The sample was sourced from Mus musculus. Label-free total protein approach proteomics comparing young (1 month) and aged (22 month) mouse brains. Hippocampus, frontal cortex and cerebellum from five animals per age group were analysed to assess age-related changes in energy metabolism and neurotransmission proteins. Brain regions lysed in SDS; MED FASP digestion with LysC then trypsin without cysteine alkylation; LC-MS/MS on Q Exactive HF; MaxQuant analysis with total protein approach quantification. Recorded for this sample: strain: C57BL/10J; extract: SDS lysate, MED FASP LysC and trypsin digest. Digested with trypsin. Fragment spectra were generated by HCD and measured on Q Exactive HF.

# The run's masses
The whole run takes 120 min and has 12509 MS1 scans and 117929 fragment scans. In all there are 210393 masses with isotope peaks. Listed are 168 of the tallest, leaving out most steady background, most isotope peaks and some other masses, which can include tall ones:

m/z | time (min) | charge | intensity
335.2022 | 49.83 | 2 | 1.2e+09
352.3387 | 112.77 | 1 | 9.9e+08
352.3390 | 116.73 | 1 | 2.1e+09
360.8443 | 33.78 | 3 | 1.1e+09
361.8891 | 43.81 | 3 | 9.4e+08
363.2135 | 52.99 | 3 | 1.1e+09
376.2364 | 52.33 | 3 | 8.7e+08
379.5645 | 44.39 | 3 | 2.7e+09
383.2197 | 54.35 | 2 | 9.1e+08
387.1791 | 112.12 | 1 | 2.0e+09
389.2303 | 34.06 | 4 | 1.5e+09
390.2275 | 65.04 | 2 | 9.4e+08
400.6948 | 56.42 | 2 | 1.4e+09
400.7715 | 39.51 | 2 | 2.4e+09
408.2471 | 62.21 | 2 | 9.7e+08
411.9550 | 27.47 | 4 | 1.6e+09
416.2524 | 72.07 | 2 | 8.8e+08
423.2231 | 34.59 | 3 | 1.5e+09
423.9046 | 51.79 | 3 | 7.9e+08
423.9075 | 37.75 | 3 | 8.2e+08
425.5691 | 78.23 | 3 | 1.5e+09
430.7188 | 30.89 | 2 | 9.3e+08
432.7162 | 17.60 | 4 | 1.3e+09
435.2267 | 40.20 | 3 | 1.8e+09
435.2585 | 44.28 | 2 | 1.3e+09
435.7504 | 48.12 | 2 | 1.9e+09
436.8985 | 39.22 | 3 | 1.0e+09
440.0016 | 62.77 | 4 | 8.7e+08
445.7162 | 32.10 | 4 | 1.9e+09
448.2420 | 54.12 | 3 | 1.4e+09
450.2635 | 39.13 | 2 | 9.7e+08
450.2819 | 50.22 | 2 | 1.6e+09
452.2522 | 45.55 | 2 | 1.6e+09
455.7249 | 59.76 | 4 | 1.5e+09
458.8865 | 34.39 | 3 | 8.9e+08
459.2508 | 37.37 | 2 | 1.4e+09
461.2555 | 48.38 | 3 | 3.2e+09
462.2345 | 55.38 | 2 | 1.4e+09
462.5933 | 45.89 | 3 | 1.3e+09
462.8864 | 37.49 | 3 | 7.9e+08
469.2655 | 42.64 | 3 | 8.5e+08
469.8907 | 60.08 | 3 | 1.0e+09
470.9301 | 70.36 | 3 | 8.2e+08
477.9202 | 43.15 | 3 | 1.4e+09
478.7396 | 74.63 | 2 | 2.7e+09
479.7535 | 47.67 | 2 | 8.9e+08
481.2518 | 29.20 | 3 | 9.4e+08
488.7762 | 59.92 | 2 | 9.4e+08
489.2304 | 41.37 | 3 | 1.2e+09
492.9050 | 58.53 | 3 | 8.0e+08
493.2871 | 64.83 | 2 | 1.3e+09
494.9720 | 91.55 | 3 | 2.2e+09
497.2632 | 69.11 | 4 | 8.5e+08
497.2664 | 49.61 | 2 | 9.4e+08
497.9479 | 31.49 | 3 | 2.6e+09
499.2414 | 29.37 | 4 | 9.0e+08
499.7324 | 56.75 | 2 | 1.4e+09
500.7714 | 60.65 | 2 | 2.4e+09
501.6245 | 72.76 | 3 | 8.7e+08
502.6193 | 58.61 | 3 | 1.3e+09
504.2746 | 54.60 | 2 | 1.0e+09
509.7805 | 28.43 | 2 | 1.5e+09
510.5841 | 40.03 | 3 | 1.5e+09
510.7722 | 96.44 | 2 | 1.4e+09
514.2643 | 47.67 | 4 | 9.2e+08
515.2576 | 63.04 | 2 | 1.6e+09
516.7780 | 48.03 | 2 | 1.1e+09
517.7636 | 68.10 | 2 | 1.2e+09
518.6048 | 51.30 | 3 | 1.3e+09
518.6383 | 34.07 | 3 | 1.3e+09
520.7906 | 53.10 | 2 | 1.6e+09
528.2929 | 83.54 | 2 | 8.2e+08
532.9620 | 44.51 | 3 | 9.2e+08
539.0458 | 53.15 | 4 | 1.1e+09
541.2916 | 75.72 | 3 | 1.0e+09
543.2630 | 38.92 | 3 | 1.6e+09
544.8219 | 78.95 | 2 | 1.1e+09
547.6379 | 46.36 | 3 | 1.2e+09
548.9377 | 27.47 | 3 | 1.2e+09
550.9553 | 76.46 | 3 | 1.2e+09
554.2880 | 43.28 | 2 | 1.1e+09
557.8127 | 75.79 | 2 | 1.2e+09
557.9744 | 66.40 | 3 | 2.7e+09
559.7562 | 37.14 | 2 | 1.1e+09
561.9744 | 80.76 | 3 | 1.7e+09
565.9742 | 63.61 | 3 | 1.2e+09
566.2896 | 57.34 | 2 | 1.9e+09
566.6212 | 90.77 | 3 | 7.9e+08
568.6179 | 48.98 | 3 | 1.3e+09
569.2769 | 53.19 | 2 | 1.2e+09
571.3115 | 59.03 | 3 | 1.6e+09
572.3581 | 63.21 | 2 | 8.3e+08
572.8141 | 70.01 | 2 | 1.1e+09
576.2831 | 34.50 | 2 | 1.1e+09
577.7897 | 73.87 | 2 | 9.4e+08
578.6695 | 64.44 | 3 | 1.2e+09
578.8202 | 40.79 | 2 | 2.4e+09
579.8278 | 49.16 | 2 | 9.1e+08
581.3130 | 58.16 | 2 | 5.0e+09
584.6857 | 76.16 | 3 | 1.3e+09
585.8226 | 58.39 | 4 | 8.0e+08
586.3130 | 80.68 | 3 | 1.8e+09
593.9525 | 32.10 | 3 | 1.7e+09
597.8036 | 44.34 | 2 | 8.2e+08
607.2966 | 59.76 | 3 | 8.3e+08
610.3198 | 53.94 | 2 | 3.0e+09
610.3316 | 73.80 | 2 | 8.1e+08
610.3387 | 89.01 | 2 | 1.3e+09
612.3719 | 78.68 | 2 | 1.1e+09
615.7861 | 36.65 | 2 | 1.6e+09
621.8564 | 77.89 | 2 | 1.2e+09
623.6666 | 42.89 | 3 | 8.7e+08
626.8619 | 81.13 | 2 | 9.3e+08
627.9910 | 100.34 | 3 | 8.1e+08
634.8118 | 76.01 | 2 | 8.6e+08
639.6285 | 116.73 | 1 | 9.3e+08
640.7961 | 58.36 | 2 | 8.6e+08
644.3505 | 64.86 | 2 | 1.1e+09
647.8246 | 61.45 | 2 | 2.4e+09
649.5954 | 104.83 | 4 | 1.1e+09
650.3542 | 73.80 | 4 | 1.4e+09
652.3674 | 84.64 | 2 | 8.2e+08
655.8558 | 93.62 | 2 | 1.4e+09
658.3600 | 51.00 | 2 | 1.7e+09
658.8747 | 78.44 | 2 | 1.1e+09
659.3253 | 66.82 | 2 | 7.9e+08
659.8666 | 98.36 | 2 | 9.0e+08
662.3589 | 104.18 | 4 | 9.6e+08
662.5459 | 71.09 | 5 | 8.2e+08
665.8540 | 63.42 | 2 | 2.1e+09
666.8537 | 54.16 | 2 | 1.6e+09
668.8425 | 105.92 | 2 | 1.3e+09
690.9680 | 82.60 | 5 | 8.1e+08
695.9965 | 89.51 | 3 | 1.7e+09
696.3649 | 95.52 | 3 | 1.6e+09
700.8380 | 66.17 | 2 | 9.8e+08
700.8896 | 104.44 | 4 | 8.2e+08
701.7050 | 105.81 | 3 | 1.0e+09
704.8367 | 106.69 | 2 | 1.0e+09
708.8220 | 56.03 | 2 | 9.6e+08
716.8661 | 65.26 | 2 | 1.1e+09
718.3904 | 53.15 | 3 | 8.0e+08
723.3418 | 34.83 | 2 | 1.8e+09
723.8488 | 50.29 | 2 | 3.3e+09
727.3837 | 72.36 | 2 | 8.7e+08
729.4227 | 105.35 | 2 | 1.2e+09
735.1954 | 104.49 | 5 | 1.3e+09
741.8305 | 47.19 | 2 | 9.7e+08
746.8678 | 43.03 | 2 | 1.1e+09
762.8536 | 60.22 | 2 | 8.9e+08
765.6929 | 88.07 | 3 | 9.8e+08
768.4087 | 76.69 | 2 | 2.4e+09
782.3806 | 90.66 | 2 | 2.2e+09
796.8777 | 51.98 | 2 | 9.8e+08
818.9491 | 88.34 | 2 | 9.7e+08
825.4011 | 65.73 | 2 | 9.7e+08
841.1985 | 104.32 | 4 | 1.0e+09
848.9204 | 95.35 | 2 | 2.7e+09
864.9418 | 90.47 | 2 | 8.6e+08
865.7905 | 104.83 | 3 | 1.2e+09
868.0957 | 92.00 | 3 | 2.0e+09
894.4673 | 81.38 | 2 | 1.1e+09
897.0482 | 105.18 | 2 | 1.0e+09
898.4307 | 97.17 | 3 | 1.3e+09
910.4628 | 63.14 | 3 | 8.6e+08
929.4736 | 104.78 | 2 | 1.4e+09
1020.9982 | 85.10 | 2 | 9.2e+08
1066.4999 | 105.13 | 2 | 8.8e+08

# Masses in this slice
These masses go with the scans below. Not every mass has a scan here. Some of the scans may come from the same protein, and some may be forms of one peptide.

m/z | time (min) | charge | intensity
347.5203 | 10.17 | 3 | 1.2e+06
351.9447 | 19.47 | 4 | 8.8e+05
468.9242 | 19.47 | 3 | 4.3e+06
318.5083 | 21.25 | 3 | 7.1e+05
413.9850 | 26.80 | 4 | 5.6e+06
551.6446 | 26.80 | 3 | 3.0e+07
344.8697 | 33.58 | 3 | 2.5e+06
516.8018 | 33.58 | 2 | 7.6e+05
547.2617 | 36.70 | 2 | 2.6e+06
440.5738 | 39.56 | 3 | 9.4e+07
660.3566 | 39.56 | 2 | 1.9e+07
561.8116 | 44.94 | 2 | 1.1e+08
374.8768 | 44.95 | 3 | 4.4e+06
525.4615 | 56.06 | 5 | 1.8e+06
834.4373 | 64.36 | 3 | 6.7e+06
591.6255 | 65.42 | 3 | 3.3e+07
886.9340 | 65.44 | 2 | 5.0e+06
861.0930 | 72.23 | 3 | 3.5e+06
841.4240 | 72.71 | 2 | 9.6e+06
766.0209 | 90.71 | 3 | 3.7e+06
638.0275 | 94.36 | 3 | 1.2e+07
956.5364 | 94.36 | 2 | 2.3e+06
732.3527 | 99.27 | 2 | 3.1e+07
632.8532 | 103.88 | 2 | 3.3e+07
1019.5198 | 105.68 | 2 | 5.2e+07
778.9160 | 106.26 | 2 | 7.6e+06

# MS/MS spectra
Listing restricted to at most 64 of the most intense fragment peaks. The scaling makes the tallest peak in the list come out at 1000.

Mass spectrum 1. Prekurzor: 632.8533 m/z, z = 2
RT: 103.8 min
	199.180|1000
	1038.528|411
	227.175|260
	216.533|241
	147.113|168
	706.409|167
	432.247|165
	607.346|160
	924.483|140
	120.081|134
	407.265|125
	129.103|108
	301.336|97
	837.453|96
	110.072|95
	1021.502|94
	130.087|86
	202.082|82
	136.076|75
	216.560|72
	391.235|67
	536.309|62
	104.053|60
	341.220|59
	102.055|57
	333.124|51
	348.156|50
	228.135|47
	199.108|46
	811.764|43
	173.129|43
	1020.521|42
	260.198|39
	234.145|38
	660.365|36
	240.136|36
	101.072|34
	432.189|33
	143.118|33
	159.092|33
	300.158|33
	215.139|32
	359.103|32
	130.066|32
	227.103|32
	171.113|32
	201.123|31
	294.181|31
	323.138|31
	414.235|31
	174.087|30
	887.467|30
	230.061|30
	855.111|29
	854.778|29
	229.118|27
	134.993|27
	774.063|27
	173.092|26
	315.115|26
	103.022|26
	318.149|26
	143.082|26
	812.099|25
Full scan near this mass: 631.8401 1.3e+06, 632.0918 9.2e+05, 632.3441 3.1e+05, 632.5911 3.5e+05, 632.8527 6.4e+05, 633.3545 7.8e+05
Fragment assignments: 147.113 = y1, 260.198 = y2, 407.265 = y3, 536.309 = y4, 607.346 = y5, 706.409 = y6, 837.453 = y7, 924.483 = y8, 1038.528 = y9, 227.175 = b2, 341.220 = b3, 129.103 = y1-H2O, 130.087 = y1-NH3, 1020.521 = y9-H2O, 1021.502 = y9-NH3, 199.180 = a2, 143.118 = VA-CO internal, 171.113 = VA internal, 174.087 = NS-CO internal, 202.082 = NS internal, 228.135 = IN internal, 300.158 = VAE internal, 315.115 = NSM-H2O internal, 318.149 = SMV internal, 333.124 = NSM internal, 348.156 = AEF internal, 432.189 = NSMV internal, 102.055 = Imm-E, 104.053 = Imm-M, 120.081 = Imm-F
Call: LINSMVAEFLK
Confidence in the match: confident, 99%
Other contenders: nothing close
From: Adenylyl cyclase-associated protein 2 (Cap2, Q9CYT6)

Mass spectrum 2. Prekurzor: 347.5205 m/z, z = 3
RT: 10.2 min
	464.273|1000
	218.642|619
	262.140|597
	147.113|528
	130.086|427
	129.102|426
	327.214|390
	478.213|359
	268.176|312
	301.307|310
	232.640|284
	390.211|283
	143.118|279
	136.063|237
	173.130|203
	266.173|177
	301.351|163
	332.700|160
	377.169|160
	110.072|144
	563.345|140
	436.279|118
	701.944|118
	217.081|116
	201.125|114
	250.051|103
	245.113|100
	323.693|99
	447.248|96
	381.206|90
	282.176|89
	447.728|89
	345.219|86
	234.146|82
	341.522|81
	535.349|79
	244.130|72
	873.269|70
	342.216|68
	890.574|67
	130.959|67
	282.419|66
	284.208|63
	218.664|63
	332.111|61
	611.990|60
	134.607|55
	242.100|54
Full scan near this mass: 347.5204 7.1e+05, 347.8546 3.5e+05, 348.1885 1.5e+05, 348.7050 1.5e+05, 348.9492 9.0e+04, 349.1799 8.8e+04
Fragment assignments: 147.113 = y1, 262.140 = y2, 377.169 = y3, 478.213 = y4, 327.214 = b3, 464.273 = b4, 232.640 = b4 2+, 563.345 = b5, 282.176 = b5 2+, 332.700 = b6 2+, 390.211 = b7 2+, 447.728 = b8 2+, 129.102 = y1-H2O, 130.086 = y1-NH3, 244.130 = y2-H2O, 245.113 = y2-NH3, 447.248 = b4-NH3, 323.693 = b6-H2O 2+, 381.206 = b7-H2O 2+, 143.118 = a2, 436.279 = a4, 535.349 = a5, 341.522 = parent-H2O 3+, 173.130 = VT-CO internal, 201.125 = VT internal, 217.081 = TD internal, 332.111 = TDD internal, 110.072 = Imm-H
Call: GLRHVTDDK
Confidence in the match: confident, 99%
Other contenders: nothing close
From: Adenylyl cyclase-associated protein 2 (Cap2, Q9CYT6)

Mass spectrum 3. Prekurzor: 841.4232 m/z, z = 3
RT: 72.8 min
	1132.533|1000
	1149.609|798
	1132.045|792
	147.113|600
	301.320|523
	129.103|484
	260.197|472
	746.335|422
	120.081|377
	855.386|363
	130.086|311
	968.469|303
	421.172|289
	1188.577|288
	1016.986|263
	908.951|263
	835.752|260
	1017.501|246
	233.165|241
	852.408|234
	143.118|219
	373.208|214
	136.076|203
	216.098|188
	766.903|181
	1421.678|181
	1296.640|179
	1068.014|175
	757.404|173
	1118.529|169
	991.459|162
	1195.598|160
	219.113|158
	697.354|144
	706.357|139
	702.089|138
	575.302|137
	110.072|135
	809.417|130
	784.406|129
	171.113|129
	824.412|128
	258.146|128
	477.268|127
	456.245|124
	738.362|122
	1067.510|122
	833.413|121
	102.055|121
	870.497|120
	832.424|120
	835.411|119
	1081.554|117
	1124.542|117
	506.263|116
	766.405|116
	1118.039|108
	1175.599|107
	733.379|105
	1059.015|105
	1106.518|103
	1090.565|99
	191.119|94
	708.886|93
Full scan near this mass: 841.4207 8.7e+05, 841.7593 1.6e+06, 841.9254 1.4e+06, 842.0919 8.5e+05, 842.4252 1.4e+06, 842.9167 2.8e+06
Fragment assignments: 147.113 = y1, 260.197 = y2, 706.357 = y6, 708.886 = y12 2+, 766.405 = y13 2+, 991.459 = b7, 746.335 = b11 2+, 852.408 = b13 2+, 908.951 = b14 2+, 1016.986 = b16 2+, 1067.510 = b17 2+, 1132.045 = b18 2+, 1188.577 = b19 2+, 129.103 = y1-H2O, 130.086 = y1-NH3, 757.404 = y13-H2O 2+, 835.411 = parent-H2O 3+, 835.752 = parent-NH3 3+, 421.172 = EYQ internal, 102.055 = Imm-E, 136.076 = Imm-Y, 766.903 = y13 2+ isotope, 1068.014 = b17 2+ isotope
Call: WRVEYQEDRNDLVISETELK
Confidence in the match: probable, 90%
Other contenders: nothing close
From: Adenylyl cyclase-associated protein 2 (Cap2, Q9CYT6)

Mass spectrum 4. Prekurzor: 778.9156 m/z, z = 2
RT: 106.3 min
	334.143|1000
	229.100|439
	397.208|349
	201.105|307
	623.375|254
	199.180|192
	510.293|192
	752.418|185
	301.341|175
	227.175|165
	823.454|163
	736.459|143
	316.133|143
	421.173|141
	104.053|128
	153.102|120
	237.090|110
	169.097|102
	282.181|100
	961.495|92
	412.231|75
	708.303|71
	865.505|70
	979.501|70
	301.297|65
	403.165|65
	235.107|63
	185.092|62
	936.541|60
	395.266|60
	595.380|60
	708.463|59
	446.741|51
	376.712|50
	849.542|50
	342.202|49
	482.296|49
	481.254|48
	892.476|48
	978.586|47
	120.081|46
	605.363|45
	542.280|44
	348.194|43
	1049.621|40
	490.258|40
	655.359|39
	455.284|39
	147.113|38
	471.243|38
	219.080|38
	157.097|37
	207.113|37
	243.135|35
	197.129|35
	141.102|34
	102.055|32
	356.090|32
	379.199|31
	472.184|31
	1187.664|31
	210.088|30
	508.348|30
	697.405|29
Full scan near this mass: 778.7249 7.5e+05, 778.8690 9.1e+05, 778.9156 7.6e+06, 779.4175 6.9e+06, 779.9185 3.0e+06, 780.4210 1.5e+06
Fragment assignments: 237.090 = y2, 334.143 = y3, 421.173 = y4, 227.175 = b2, 395.266 = b4, 508.348 = b5, 623.375 = b6, 736.459 = b7, 849.542 = b8, 978.586 = b9, 1049.621 = b10, 219.080 = y2-H2O, 316.133 = y3-H2O, 403.165 = y4-H2O, 605.363 = b6-H2O, 199.180 = a2, 595.380 = a6, 708.463 = a7, 141.102 = PA-CO internal, 157.097 = SP-CO internal, 169.097 = PA internal, 185.092 = SP internal, 201.105 = PM-CO internal, 229.100 = PM internal, 243.135 = LE internal, 282.181 = LPA internal, 342.202 = LDL internal, 397.208 = PALD internal, 455.284 = LDLL internal, 471.243 = DLLE internal, 510.293 = PALDL internal, 102.055 = Imm-E, 104.053 = Imm-M
Call: LLPALDLLEASSPMS
Confidence in the match: confident, 99%
Other contenders: nothing close
From: Haloacid dehalogenase-like hydrolase domain-containing protein 3 (Hdhd3, Q9CYW4)

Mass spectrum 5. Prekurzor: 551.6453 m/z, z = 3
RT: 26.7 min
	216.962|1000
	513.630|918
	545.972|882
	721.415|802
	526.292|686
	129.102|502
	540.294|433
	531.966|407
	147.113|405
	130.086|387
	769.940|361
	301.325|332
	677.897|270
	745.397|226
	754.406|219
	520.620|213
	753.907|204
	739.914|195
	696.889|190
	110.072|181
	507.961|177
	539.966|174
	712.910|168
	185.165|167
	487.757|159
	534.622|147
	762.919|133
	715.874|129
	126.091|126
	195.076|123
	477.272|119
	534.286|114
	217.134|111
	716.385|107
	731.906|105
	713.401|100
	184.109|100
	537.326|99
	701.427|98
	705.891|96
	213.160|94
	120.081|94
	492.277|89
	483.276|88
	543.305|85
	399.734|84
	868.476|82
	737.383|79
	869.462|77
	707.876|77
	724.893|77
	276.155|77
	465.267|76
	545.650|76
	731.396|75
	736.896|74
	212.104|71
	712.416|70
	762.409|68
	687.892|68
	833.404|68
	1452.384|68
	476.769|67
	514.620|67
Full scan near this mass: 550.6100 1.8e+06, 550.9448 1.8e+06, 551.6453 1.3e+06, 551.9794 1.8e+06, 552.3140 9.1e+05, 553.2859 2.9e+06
Fragment assignments: 147.113 = y1, 701.427 = y6, 543.305 = y10 2+, 677.897 = y12 2+, 721.415 = y13 2+, 769.940 = y14 2+, 513.630 = y14 3+, 212.104 = b2, 753.907 = b14 2+, 129.102 = y1-H2O, 130.086 = y1-NH3, 712.416 = y13-H2O 2+, 712.910 = y13-NH3 2+, 195.076 = b2-NH3, 745.397 = b14-NH3 2+, 184.109 = a2, 545.972 = parent-NH3 3+, 754.406 = b14 2+ isotope
Call: NPSLRAQGQIRSPTK
Confidence in the match: probable, 90%
Other contenders: nothing close
From: Adenylyl cyclase-associated protein 2 (Cap2, Q9CYT6)

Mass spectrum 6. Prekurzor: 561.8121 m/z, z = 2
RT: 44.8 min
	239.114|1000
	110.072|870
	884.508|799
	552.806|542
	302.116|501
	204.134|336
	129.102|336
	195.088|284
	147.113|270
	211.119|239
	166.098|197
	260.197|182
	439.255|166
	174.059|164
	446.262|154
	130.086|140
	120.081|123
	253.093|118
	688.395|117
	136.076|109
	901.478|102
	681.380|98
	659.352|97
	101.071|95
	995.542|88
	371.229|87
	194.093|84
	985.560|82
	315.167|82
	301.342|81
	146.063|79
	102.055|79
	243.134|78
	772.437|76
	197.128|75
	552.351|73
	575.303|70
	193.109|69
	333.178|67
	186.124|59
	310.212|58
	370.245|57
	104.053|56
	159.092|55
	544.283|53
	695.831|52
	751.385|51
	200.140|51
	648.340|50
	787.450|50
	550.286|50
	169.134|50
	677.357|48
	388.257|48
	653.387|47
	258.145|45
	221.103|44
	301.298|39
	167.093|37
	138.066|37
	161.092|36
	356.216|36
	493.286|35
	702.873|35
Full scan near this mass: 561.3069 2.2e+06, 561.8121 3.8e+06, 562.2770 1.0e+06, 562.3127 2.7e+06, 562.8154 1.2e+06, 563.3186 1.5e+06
Fragment assignments: 147.113 = y1, 204.134 = y2, 333.178 = y3, 446.262 = y4, 575.303 = y5, 688.395 = y6, 787.450 = y7, 884.508 = y8, 985.560 = y9, 493.286 = y9 2+, 239.114 = b2, 677.357 = b6, 129.102 = y1-H2O, 130.086 = y1-NH3, 186.124 = y2-H2O, 315.167 = y3-H2O, 221.103 = b2-H2O, 659.352 = b6-H2O, 772.437 = b7-H2O, 901.478 = b8-H2O, 211.119 = a2, 552.806 = parent-H2O 2+, 169.134 = PV-CO internal, 197.128 = PV internal, 243.134 = LE internal, 310.212 = PVL internal, 356.216 = LEL internal, 439.255 = PVLE internal, 681.380 = PVLELE internal, 102.055 = Imm-E, 110.072 = Imm-H
Call: HTPVLELEGK
Confidence in the match: confident, 99%
Other contenders: nothing close
From: Adenylyl cyclase-associated protein 2 (Cap2, Q9CYT6)

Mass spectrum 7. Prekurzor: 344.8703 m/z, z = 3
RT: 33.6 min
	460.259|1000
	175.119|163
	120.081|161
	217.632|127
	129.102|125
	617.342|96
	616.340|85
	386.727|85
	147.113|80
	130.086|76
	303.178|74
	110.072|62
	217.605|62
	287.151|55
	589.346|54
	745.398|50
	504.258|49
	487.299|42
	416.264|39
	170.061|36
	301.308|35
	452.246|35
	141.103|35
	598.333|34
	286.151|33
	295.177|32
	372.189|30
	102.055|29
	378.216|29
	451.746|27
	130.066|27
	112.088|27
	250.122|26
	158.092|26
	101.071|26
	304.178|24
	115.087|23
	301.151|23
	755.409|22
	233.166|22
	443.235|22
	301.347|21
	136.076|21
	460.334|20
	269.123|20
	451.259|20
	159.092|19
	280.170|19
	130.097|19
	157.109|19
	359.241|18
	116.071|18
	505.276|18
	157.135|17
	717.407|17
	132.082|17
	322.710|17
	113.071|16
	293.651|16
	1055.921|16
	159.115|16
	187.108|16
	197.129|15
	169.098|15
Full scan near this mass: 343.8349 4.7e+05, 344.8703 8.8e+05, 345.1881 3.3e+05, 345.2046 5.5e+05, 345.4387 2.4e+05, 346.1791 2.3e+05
Fragment assignments: 175.119 = y1, 303.178 = y2, 416.264 = y3, 487.299 = y4, 616.340 = y5, 386.727 = y6 2+, 460.259 = y7 2+, 617.342 = b5, 157.109 = y1-H2O, 158.092 = y1-NH3, 286.151 = y2-NH3, 598.333 = y5-H2O, 755.409 = y6-NH3, 378.216 = y6-NH3 2+, 451.259 = y7-H2O 2+, 451.746 = y7-NH3 2+, 233.166 = a2, 589.346 = a5, 304.178 = FR internal, 504.258 = FREA internal, 101.071 = Imm-Q, 102.055 = Imm-E, 112.088 = Imm-R-NH3, 120.081 = Imm-F
Call: IFREALQR
Confidence in the match: confident, 99%
Other contenders: nothing close
From: Haloacid dehalogenase-like hydrolase domain-containing protein 3 (Hdhd3, Q9CYW4)

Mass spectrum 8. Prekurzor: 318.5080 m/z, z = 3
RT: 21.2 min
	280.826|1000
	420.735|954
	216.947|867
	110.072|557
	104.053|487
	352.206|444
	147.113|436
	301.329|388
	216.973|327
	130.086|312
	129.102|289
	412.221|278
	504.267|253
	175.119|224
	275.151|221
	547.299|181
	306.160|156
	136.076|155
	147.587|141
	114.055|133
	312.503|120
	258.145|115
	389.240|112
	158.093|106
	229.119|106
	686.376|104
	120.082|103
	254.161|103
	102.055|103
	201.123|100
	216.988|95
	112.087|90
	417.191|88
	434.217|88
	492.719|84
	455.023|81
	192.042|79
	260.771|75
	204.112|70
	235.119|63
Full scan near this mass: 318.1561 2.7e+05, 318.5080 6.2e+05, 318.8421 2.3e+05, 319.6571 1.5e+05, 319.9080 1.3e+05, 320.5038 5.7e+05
Fragment assignments: 175.119 = y1, 306.160 = y2, 434.217 = y3, 547.299 = y4, 352.206 = y5 2+, 420.735 = y6 2+, 280.826 = y6 3+, 114.055 = b1, 204.112 = b3 2+, 158.093 = y1-NH3, 417.191 = y3-NH3, 686.376 = y5-NH3, 412.221 = y6-NH3 2+, 312.503 = parent-H2O 3+, 104.053 = Imm-M, 110.072 = Imm-H, 112.087 = Imm-R-NH3
Call: [+42.0106]-AHRLQMR
Confidence in the match: confident, 99%
Other contenders: nothing close
From: Haloacid dehalogenase-like hydrolase domain-containing protein 3 (Hdhd3, Q9CYW4)

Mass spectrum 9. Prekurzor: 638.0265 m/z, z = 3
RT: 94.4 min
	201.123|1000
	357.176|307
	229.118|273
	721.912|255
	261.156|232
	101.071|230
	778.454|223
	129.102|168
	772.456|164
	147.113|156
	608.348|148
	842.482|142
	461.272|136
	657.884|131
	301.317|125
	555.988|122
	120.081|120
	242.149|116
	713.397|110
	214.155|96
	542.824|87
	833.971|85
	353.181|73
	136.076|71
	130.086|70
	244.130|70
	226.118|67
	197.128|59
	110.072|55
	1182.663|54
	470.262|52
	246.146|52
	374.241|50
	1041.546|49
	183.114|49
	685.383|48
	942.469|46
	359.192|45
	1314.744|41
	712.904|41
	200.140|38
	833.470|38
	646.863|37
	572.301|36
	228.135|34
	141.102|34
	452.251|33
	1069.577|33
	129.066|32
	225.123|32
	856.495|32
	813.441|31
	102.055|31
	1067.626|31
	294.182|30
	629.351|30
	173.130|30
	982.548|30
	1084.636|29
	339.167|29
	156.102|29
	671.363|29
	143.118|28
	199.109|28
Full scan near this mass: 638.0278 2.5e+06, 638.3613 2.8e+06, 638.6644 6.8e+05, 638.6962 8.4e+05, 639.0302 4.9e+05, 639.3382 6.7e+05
Fragment assignments: 147.113 = y1, 261.156 = y2, 374.241 = y3, 461.272 = y4, 772.456 = y7, 1084.636 = y10, 542.824 = y10 2+, 608.348 = y11 2+, 1314.744 = y12, 657.884 = y12 2+, 721.912 = y13 2+, 778.454 = y14 2+, 842.482 = y15 2+, 229.118 = b2, 357.176 = b3, 470.262 = b4, 1041.546 = b9, 129.102 = y1-H2O, 130.086 = y1-NH3, 244.130 = y2-NH3, 1067.626 = y10-NH3, 712.904 = y13-H2O 2+, 713.397 = y13-NH3 2+, 833.470 = y15-H2O 2+, 833.971 = y15-NH3 2+, 339.167 = b3-H2O, 452.251 = b4-H2O, 201.123 = a2, 197.128 = VP internal, 199.109 = PT internal, 200.140 = QV-CO internal, 214.155 = IQ-CO internal, 228.135 = QV internal, 242.149 = IQ internal, 101.071 = Imm-Q
Call: DIQIQVMGRVPTISINK
Confidence in the match: confident, 99%
Other contenders: nothing close
From: Adenylyl cyclase-associated protein 2 (Cap2, Q9CYT6)

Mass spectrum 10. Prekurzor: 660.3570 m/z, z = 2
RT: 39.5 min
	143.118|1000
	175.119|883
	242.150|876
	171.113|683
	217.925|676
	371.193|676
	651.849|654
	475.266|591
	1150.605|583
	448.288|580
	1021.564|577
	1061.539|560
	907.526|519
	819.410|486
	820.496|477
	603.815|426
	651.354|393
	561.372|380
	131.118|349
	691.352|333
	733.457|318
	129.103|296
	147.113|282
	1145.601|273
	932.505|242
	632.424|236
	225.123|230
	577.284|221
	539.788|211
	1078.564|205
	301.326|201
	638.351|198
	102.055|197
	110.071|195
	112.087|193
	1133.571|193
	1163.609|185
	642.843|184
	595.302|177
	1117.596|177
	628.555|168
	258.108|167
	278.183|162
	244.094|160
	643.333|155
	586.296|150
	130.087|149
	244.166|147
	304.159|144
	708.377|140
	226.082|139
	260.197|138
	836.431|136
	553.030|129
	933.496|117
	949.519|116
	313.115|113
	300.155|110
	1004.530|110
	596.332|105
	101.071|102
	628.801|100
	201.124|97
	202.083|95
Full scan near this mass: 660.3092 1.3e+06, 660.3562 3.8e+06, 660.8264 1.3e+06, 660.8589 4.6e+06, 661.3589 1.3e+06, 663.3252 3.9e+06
Fragment assignments: 175.119 = y1, 304.159 = y2, 708.377 = y5, 836.431 = y6, 949.519 = y7, 475.266 = y7 2+, 1078.564 = y8, 539.788 = y8 2+, 603.815 = y9 2+, 242.150 = b2, 371.193 = b3, 1145.601 = b9, 691.352 = y5-NH3, 819.410 = y6-NH3, 932.505 = y7-NH3, 1061.539 = y8-NH3, 225.123 = b2-NH3, 595.302 = b5-NH3, 1117.596 = a9, 651.354 = parent-H2O 2+, 651.849 = parent-NH3 2+, 258.108 = QE internal, 101.071 = Imm-Q, 102.055 = Imm-E, 112.087 = Imm-R-NH3
Call: IQEIQTFRER
Confidence in the match: confident, 99%
Other contenders: nothing close
From: Adenylyl cyclase-associated protein 2 (Cap2, Q9CYT6)

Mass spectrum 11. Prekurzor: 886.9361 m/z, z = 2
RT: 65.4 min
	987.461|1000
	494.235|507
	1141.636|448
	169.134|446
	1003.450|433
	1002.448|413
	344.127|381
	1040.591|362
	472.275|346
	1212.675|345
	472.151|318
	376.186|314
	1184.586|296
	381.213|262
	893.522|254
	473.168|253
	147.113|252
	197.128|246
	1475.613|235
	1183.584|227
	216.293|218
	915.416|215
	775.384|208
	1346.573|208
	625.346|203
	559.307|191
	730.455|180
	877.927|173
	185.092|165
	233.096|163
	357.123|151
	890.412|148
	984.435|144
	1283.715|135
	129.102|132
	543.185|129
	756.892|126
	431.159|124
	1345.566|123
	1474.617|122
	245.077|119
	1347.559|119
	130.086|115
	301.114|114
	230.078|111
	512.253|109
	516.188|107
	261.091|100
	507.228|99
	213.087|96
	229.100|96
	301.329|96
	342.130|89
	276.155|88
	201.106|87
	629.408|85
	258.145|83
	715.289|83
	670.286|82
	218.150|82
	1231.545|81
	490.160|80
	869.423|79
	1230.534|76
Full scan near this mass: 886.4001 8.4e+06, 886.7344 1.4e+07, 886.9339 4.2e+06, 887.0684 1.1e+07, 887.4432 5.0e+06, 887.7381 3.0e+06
Fragment assignments: 147.113 = y1, 629.408 = y5, 730.455 = y6, 893.522 = y7, 1040.591 = y8, 1141.636 = y9, 1212.675 = y10, 1283.715 = y11, 756.892 = y13 2+, 261.091 = b2, 490.160 = b4, 129.102 = y1-H2O, 130.086 = y1-NH3, 357.123 = b3-H2O, 472.151 = b4-H2O, 543.185 = b5-H2O, 233.096 = a2, 877.927 = parent-H2O 2+, 301.114 = NDA internal
Call: EMNDAATFYTNRVLK
Confidence in the match: confident, 99%
Other contenders: nothing close
From: Adenylyl cyclase-associated protein 2 (Cap2, Q9CYT6)
Looks chimeric with: DENERASLSPMDEPVPDSESPVEK, charge 3, m/z 886.40; its peaks: 245.077 = b2, 276.155 = y2, 472.275 = y4, 559.307 = y5, 775.384 = y7, 890.412 = y8, 915.416 = b8, 987.461 = y9, 1002.448 = b9, 1183.584 = y11, 1230.534 = b11, 1345.566 = b12, 1474.617 = b13

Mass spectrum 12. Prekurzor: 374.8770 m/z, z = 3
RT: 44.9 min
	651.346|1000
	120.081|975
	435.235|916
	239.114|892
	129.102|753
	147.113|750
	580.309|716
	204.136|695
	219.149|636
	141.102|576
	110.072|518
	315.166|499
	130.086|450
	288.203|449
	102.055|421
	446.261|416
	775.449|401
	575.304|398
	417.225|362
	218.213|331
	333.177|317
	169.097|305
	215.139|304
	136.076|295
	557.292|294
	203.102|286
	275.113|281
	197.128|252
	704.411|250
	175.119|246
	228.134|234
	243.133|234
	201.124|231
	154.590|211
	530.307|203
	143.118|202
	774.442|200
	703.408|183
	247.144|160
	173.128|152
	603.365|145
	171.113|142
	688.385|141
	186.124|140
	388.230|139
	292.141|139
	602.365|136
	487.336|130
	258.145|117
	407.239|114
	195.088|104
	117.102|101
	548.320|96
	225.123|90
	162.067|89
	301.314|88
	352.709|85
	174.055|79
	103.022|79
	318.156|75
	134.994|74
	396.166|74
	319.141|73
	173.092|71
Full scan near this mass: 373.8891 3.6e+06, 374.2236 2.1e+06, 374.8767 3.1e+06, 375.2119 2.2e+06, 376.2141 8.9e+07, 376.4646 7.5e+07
The same neutral mass as scan 6, at another charge and at about the same time. Shared peaks include that scan's b2, y1, y2, y3, y4, y5 and y6.
Fragment assignments: 147.113 = y1, 204.136 = y2, 333.177 = y3, 446.261 = y4, 575.304 = y5, 688.385 = y6, 239.114 = b2, 435.235 = b4, 548.320 = b5, 129.102 = y1-H2O, 130.086 = y1-NH3, 186.124 = y2-H2O, 315.166 = y3-H2O, 557.292 = y5-H2O, 318.156 = b3-H2O, 417.225 = b4-H2O, 530.307 = b5-H2O, 407.239 = a4, 102.055 = Imm-E, 110.072 = Imm-H
Call: HTPVLELEGK
Confidence in the match: confident, 99%
Other contenders: nothing close
From: Adenylyl cyclase-associated protein 2 (Cap2, Q9CYT6)
Looks chimeric with: VFVATDAIRK, charge 3, m/z 373.89; its peaks: 247.144 = b2, 487.336 = y4, 602.365 = y5, 703.408 = y6, 774.442 = y7

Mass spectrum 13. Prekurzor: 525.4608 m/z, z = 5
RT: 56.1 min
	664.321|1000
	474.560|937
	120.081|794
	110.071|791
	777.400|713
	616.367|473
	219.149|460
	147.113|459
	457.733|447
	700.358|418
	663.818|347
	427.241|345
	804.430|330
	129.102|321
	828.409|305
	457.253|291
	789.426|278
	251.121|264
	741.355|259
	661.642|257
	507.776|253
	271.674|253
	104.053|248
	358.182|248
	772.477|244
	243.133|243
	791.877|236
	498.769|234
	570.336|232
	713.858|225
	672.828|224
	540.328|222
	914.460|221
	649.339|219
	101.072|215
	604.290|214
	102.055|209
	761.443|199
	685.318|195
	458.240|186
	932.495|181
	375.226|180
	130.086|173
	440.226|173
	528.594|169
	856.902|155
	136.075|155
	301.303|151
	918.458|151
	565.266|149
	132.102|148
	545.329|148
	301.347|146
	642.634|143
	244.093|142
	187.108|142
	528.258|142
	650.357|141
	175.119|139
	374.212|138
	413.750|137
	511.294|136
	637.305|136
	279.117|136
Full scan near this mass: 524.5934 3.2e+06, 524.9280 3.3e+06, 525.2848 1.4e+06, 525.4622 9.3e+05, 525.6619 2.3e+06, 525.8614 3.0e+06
Fragment assignments: 175.119 = y1, 374.212 = y3, 649.339 = y5, 777.400 = y7, 914.460 = y8, 457.733 = y8 2+, 637.305 = y11 2+, 672.828 = y12 2+, 741.355 = y13 2+, 791.877 = y14 2+, 528.258 = y14 3+, 604.290 = y16 3+, 642.634 = y17 3+, 661.642 = y18 3+, 685.318 = y19 3+, 358.182 = b3, 457.253 = b4, 570.336 = b5, 663.818 = y12-H2O 2+, 664.321 = y12-NH3 2+, 440.226 = b4-NH3, 244.093 = AGD internal, 101.072 = Imm-Q, 102.055 = Imm-E, 104.053 = Imm-M, 110.071 = Imm-H, 120.081 = Imm-F, 528.594 = y14 3+ isotope
Call: NSRVLAGDVETHAEMVHGAFQAQR
Confidence in the match: confident, 99%
Other contenders: nothing close
From: Adenylyl cyclase-associated protein 2 (Cap2, Q9CYT6)
Looks chimeric with: RAAQLCGAGMAAVVEK, charge 3, m/z 525.61; its peaks: 147.113 = y1, 375.226 = y3, 427.241 = b4, 540.328 = b5, 545.329 = y5, 616.367 = y6, 700.358 = b7, 804.430 = y8, 828.409 = b9

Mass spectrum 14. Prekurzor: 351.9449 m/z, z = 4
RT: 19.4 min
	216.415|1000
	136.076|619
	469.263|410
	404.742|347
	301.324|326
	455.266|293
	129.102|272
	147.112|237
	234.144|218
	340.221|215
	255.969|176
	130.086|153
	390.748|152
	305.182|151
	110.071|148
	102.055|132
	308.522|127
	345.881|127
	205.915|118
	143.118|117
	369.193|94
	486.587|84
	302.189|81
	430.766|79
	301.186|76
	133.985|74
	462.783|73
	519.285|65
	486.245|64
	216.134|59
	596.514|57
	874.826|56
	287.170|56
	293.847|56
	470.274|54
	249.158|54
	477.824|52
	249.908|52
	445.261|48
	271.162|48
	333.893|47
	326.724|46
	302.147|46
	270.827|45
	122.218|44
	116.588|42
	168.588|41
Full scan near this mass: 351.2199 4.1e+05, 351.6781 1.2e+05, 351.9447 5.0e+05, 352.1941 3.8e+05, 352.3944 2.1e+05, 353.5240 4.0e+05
Fragment assignments: 147.112 = y1, 234.144 = y2, 305.182 = y3, 340.221 = b6 2+, 404.742 = b7 2+, 469.263 = b8 2+, 129.102 = y1-H2O, 130.086 = y1-NH3, 216.134 = y2-H2O, 287.170 = y3-H2O, 102.055 = Imm-E, 136.076 = Imm-Y
Call: LRRPVGEEYASK
Confidence in the match: confident, 99%
Other contenders: nothing close
From: Haloacid dehalogenase-like hydrolase domain-containing protein 3 (Hdhd3, Q9CYW4)

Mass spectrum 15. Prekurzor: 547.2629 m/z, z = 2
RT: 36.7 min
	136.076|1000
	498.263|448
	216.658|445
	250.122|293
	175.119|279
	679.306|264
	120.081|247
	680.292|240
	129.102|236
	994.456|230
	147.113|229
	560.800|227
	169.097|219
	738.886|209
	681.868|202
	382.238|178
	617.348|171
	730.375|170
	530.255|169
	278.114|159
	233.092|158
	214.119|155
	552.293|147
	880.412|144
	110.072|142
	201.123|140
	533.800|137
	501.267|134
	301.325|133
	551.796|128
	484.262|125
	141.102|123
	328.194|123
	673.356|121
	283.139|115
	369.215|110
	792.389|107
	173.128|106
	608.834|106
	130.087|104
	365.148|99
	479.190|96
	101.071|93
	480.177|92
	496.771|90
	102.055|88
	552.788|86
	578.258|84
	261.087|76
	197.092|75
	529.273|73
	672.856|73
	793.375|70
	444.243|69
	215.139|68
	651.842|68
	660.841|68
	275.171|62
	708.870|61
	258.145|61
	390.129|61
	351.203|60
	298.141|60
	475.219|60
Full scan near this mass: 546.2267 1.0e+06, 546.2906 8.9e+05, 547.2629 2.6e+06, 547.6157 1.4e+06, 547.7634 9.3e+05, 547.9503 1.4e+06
Fragment assignments: 147.113 = y1, 250.122 = y2, 365.148 = y3, 480.177 = y4, 680.292 = y6, 793.375 = y7, 880.412 = y8, 994.456 = y9, 214.119 = b2, 129.102 = y1-H2O, 130.087 = y1-NH3, 197.092 = b2-NH3, 283.139 = b3-H2O
Call: VNSITVDN[+0.9840]CK
Confidence in the match: confident, 98%
Other contenders: nothing close
From: Adenylyl cyclase-associated protein 2 (Cap2, Q9CYT6)

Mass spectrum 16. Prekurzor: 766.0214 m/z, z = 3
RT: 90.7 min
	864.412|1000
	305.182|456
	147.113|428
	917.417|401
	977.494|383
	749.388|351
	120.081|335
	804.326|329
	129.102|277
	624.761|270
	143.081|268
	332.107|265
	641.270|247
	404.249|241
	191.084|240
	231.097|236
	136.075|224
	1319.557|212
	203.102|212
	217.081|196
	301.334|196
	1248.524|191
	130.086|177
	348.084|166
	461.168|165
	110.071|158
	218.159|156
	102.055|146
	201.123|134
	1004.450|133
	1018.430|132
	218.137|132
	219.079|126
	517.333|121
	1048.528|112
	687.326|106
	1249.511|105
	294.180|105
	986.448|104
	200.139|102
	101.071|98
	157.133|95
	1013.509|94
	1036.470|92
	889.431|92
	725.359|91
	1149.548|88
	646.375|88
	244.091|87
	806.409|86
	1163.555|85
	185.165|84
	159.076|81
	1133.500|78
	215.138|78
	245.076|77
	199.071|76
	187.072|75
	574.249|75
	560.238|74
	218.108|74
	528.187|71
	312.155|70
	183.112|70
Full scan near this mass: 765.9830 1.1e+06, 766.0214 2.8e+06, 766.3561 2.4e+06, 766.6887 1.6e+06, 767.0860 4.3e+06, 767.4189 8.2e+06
Fragment assignments: 147.113 = y1, 305.182 = y3, 404.249 = y4, 517.333 = y5, 646.375 = y6, 749.388 = y7, 864.412 = y8, 977.494 = y9, 1048.528 = y10, 1163.555 = y11, 231.097 = b2, 528.187 = b5, 641.270 = b6, 804.326 = b7, 917.417 = b8, 1004.450 = b9, 1133.500 = b10, 1248.524 = b11, 624.761 = b11 2+, 1319.557 = b12, 129.102 = y1-H2O, 130.086 = y1-NH3, 200.139 = y2-H2O, 201.123 = y2-NH3, 986.448 = b9-H2O, 203.102 = a2, 159.076 = SA internal, 187.072 = EG internal, 199.071 = SE-H2O internal, 217.081 = SE internal, 245.076 = ED internal, 332.107 = SED internal, 348.084 = DCE internal, 461.168 = LDCE internal, 102.055 = Imm-E, 110.071 = Imm-H, 136.075 = Imm-Y
Call: TEGCHLYLSEDALDCEIVSAK
Confidence in the match: confident, 99%
Other contenders: nothing close
From: Adenylyl cyclase-associated protein 2 (Cap2, Q9CYT6)

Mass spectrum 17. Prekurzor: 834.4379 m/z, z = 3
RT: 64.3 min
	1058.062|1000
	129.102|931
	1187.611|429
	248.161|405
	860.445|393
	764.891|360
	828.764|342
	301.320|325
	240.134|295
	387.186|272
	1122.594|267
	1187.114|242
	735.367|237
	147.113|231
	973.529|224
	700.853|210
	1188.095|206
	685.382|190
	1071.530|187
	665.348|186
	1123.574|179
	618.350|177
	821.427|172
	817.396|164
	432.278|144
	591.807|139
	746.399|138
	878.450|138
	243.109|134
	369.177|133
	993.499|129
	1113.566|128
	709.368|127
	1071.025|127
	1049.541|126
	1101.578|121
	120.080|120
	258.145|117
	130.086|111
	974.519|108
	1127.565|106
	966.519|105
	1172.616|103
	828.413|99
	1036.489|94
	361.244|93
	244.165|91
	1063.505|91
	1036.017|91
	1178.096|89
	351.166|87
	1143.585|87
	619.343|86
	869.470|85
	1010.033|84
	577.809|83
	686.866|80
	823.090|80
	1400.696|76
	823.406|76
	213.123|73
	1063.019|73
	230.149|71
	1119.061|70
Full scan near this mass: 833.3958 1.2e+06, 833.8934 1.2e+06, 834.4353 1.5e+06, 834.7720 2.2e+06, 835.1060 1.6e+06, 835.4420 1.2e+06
Fragment assignments: 147.113 = y1, 248.161 = y2, 361.244 = y3, 432.278 = y4, 618.350 = y6, 746.399 = y7, 860.445 = y8, 973.529 = y9, 1101.578 = y10, 1172.616 = y11, 1058.062 = y20 2+, 1122.594 = y21 2+, 1187.114 = y22 2+, 258.145 = b2, 387.186 = b3, 591.807 = b11 2+, 665.348 = b12 2+, 1400.696 = b13, 700.853 = b13 2+, 764.891 = b14 2+, 821.427 = b15 2+, 878.450 = b16 2+, 1071.025 = b20 2+, 1127.565 = b21 2+, 1178.096 = b22 2+, 129.102 = y1-H2O, 130.086 = y1-NH3, 577.809 = y11-H2O 2+, 1049.541 = y20-NH3 2+, 1113.566 = y21-H2O 2+, 240.134 = b2-H2O, 369.177 = b3-H2O, 1119.061 = b21-NH3 2+, 230.149 = a2, 828.764 = parent-NH3 3+, 243.109 = NQ internal, 120.080 = Imm-F, 1071.530 = b20 2+ isotope, 1187.611 = y22 2+ isotope
Call: KEEPSPSRSALFAQLNQGEAITK
Confidence in the match: confident, 99%
Other contenders: nothing close
From: Adenylyl cyclase-associated protein 2 (Cap2, Q9CYT6)

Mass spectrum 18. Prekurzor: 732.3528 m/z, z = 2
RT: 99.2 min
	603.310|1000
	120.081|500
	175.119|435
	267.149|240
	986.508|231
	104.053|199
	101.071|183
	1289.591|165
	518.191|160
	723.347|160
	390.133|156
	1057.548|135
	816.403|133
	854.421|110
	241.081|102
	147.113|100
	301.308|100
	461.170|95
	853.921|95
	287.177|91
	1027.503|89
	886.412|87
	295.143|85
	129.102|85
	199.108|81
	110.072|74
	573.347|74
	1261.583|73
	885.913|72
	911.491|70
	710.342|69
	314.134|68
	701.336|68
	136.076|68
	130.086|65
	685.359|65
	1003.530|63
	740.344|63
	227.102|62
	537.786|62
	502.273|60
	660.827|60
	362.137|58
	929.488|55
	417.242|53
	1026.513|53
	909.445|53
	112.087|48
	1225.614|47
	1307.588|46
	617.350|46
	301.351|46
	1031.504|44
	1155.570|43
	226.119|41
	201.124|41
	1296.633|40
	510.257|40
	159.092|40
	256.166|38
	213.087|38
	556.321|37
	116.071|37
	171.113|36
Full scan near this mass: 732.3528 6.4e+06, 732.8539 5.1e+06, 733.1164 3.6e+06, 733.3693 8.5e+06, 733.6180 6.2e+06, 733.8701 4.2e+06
Fragment assignments: 175.119 = y1, 417.242 = y3, 573.347 = y4, 1003.530 = y8, 502.273 = y8 2+, 537.786 = y9 2+, 603.310 = y10 2+, 660.827 = y11 2+, 390.133 = b3, 461.170 = b4, 518.191 = b5, 1289.591 = b11, 556.321 = y4-NH3, 685.359 = y5-NH3, 816.403 = y6-NH3, 929.488 = y7-NH3, 986.508 = y8-NH3, 1057.548 = y9-NH3, 241.081 = b2-H2O, 116.071 = a1, 362.137 = a3, 1261.583 = a11, 723.347 = parent-H2O 2+, 171.113 = GL internal, 104.053 = Imm-M, 112.087 = Imm-R-NH3
Call: [+42.0106]-TDMAGLMERLER
Confidence in the match: confident, 99%
Other contenders: nothing close
From: Adenylyl cyclase-associated protein 2 (Cap2, Q9CYT6)

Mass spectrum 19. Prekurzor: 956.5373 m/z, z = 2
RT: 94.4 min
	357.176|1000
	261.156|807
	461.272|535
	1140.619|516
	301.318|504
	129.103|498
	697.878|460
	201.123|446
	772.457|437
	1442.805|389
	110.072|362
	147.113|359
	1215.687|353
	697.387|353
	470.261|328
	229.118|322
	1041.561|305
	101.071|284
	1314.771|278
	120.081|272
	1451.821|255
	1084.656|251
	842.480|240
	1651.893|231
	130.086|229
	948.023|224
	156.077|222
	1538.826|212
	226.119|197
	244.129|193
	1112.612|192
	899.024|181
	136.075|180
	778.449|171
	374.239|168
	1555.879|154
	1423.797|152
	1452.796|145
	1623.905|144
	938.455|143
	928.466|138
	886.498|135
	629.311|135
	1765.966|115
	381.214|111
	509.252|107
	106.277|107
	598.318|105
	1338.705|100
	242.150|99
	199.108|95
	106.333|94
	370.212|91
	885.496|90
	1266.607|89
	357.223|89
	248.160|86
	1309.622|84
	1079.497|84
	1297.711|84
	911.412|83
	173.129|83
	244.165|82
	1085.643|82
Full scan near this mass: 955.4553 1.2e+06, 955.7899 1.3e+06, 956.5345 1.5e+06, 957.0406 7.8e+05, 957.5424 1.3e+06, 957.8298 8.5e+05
The same neutral mass as scan 9, at another charge and at about the same time. Shared peaks include that scan's y2, y3, y4, y7, y10, y12, y14 2+ and y15 2+.
Fragment assignments: 147.113 = y1, 261.156 = y2, 374.239 = y3, 461.272 = y4, 772.457 = y7, 1084.656 = y10, 1215.687 = y11, 1314.771 = y12, 1442.805 = y13, 1555.879 = y14, 778.449 = y14 2+, 842.480 = y15 2+, 899.024 = y16 2+, 229.118 = b2, 357.176 = b3, 470.261 = b4, 598.318 = b5, 697.387 = b6, 1041.561 = b9, 1140.619 = b10, 1338.705 = b12, 1451.821 = b13, 1538.826 = b14, 1765.966 = b16, 129.103 = y1-H2O, 130.086 = y1-NH3, 244.129 = y2-NH3, 1297.711 = y12-NH3, 201.123 = a2, 948.023 = parent-NH3 2+, 199.108 = PT internal, 242.150 = IQ internal, 101.071 = Imm-Q
Call: DIQIQVMGRVPTISINK
Confidence in the match: confident, 99%
Other contenders: nothing close
From: Adenylyl cyclase-associated protein 2 (Cap2, Q9CYT6)

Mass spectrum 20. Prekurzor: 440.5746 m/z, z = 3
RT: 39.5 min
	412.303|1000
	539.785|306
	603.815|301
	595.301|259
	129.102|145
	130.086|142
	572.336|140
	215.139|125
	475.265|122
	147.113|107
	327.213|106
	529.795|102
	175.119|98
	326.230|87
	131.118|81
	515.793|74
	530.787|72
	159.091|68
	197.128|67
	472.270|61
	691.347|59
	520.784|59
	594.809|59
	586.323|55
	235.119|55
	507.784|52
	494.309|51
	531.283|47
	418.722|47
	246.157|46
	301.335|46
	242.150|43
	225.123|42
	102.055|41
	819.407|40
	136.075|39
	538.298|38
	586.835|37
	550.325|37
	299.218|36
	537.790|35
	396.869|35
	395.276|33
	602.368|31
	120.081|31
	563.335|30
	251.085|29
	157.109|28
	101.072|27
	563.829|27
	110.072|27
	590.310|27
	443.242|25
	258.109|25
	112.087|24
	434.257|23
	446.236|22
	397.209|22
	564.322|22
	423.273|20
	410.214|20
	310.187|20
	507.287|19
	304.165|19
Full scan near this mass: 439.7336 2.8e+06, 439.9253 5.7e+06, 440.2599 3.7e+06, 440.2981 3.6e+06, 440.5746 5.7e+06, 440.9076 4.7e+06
Same neutral mass as scan 10, at another charge and at about the same time. Shared peaks include scan 10's b2, y1, y2, y7 2+, y8 2+ and y9 2+.
Fragment assignments: 175.119 = y1, 304.165 = y2, 418.722 = y6 2+, 475.265 = y7 2+, 539.785 = y8 2+, 603.815 = y9 2+, 242.150 = b2, 157.109 = y1-H2O, 590.310 = y4-NH3, 691.347 = y5-NH3, 819.407 = y6-NH3, 410.214 = y6-NH3 2+, 594.809 = y9-H2O 2+, 225.123 = b2-NH3, 101.072 = Imm-Q, 102.055 = Imm-E, 112.087 = Imm-R-NH3, 120.081 = Imm-F
Call: IQEIQTFRER
Confidence in the match: confident, 99%
Other contenders: nothing close
From: Adenylyl cyclase-associated protein 2 (Cap2, Q9CYT6)

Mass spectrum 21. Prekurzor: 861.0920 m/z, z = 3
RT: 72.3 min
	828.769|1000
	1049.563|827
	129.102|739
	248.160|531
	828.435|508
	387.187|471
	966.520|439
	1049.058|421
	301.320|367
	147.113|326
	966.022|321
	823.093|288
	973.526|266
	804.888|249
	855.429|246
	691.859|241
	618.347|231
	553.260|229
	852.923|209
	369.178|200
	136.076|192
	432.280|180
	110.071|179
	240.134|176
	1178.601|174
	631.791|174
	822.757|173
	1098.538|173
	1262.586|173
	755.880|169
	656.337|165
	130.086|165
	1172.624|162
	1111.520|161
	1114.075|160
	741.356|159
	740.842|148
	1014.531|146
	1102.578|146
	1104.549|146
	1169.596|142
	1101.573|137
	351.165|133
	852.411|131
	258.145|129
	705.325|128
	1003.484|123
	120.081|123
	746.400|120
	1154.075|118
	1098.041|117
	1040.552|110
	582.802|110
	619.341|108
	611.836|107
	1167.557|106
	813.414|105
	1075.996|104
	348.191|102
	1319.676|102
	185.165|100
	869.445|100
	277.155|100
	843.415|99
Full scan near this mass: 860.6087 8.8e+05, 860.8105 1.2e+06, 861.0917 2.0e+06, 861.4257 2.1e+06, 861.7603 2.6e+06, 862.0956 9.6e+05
Against scan 17, this peptide measures about 79.96 Da heavier. Recurring here: that scan's y1, y2, y4, y6, y7, y9, y10 and y11. Shifted by that mass, divided by the ion's charge: that scan's b11 2+ to 631.791, b12 2+ to 705.325, b13 2+ to 740.842, b21 2+ to 1167.557, y20 2+ to 1098.041.
Fragment assignments: 147.113 = y1, 248.160 = y2, 432.280 = y4, 618.347 = y6, 746.400 = y7, 973.526 = y9, 1101.573 = y10, 1172.624 = y11, 1319.676 = y12, 966.022 = y18 2+, 1098.041 = y20 2+, 258.145 = b2, 387.187 = b3, 1262.586 = b11, 631.791 = b11 2+, 705.325 = b12 2+, 740.842 = b13 2+, 1167.557 = b21 2+, 129.102 = y1-H2O, 130.086 = y1-NH3, 843.415 = y8-NH3, 1049.058 = y20-H3PO4 2+, 240.134 = b2-H2O, 369.178 = b3-H2O, 553.260 = b5-H3PO4, 582.802 = b11-H3PO4 2+, 656.337 = b12-H3PO4 2+, 691.859 = b13-H3PO4 2+, 755.880 = b14-H3PO4 2+, 852.411 = b15-H2O 2+, 869.445 = b16-H3PO4 2+, 828.435 = parent-H3PO4 3+, 855.429 = parent-NH3 3+, 120.081 = Imm-F, 828.769 = parent-H3PO4 3+ isotope, 966.520 = y18 2+ isotope, 1049.563 = y20-H3PO4 2+ isotope, 1098.538 = y20 2+ isotope, 1102.578 = y10 isotope
Call: KEEPS[+79.9663]PSRSALFAQLNQGEAITK
Confidence in the match: probable, 85%
Other contenders: KEEPSPSRS[+79.9663]ALFAQLNQGEAITK, unlikely, 15%
Too few site-determining ions to place the modification firmly.
From: Adenylyl cyclase-associated protein 2 (Cap2, Q9CYT6)

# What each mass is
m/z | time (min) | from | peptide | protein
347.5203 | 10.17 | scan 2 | GLRHVTDDK | Cap2
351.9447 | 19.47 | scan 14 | LRRPVGEEYASK | Hdhd3
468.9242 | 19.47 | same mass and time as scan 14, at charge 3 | LRRPVGEEYASK | Hdhd3
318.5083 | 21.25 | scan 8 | [+42.0106]-AHRLQMR | Hdhd3
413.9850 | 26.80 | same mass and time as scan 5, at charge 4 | NPSLRAQGQIRSPTK | Cap2
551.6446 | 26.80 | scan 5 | NPSLRAQGQIRSPTK | Cap2
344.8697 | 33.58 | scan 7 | IFREALQR | Hdhd3
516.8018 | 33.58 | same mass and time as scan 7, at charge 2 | IFREALQR | Hdhd3
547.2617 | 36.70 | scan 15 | VNSITVDN[+0.9840]CK | Cap2
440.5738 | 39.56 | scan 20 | IQEIQTFRER | Cap2
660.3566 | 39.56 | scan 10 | IQEIQTFRER | Cap2
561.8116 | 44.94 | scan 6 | HTPVLELEGK | Cap2
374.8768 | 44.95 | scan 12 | HTPVLELEGK | Cap2
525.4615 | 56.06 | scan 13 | NSRVLAGDVETHAEMVHGAFQAQR | Cap2
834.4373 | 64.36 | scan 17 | KEEPSPSRSALFAQLNQGEAITK | Cap2
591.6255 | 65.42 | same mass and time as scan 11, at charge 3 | EMNDAATFYTNRVLK | Cap2
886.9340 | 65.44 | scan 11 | EMNDAATFYTNRVLK | Cap2
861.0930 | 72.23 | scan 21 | KEEPS[+79.9663]PSRSALFAQLNQGEAITK (site uncertain) | Cap2
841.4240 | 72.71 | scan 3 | WRVEYQEDRNDLVISETELK | Cap2
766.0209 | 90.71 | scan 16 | TEGCHLYLSEDALDCEIVSAK | Cap2
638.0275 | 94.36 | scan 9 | DIQIQVMGRVPTISINK | Cap2
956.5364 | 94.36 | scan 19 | DIQIQVMGRVPTISINK | Cap2
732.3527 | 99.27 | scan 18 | [+42.0106]-TDMAGLMERLER | Cap2
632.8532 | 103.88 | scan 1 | LINSMVAEFLK | Cap2
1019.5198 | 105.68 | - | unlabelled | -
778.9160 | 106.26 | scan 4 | LLPALDLLEASSPMS | Hdhd3

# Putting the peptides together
- Scans 1, 2, 3, 5, 6, 9, 10, 11, 12, 13, 15, 16, 17, 18, 19, 20 and 21: 13 peptides of Adenylyl cyclase-associated protein 2 (Cap2, Q9CYT6). These scans cover residues 2-13, 52-86, 114-123, 158-172, 253-284, 289-303, 320-329, 331-350, 369-378 and 398-435 of its 476 residues.
- Scans 4, 7, 8 and 14: 4 peptides of Haloacid dehalogenase-like hydrolase domain-containing protein 3 (Hdhd3, Q9CYW4). These scans cover residues 2-8, 21-32, 172-179 and 237-251 of its 251 residues.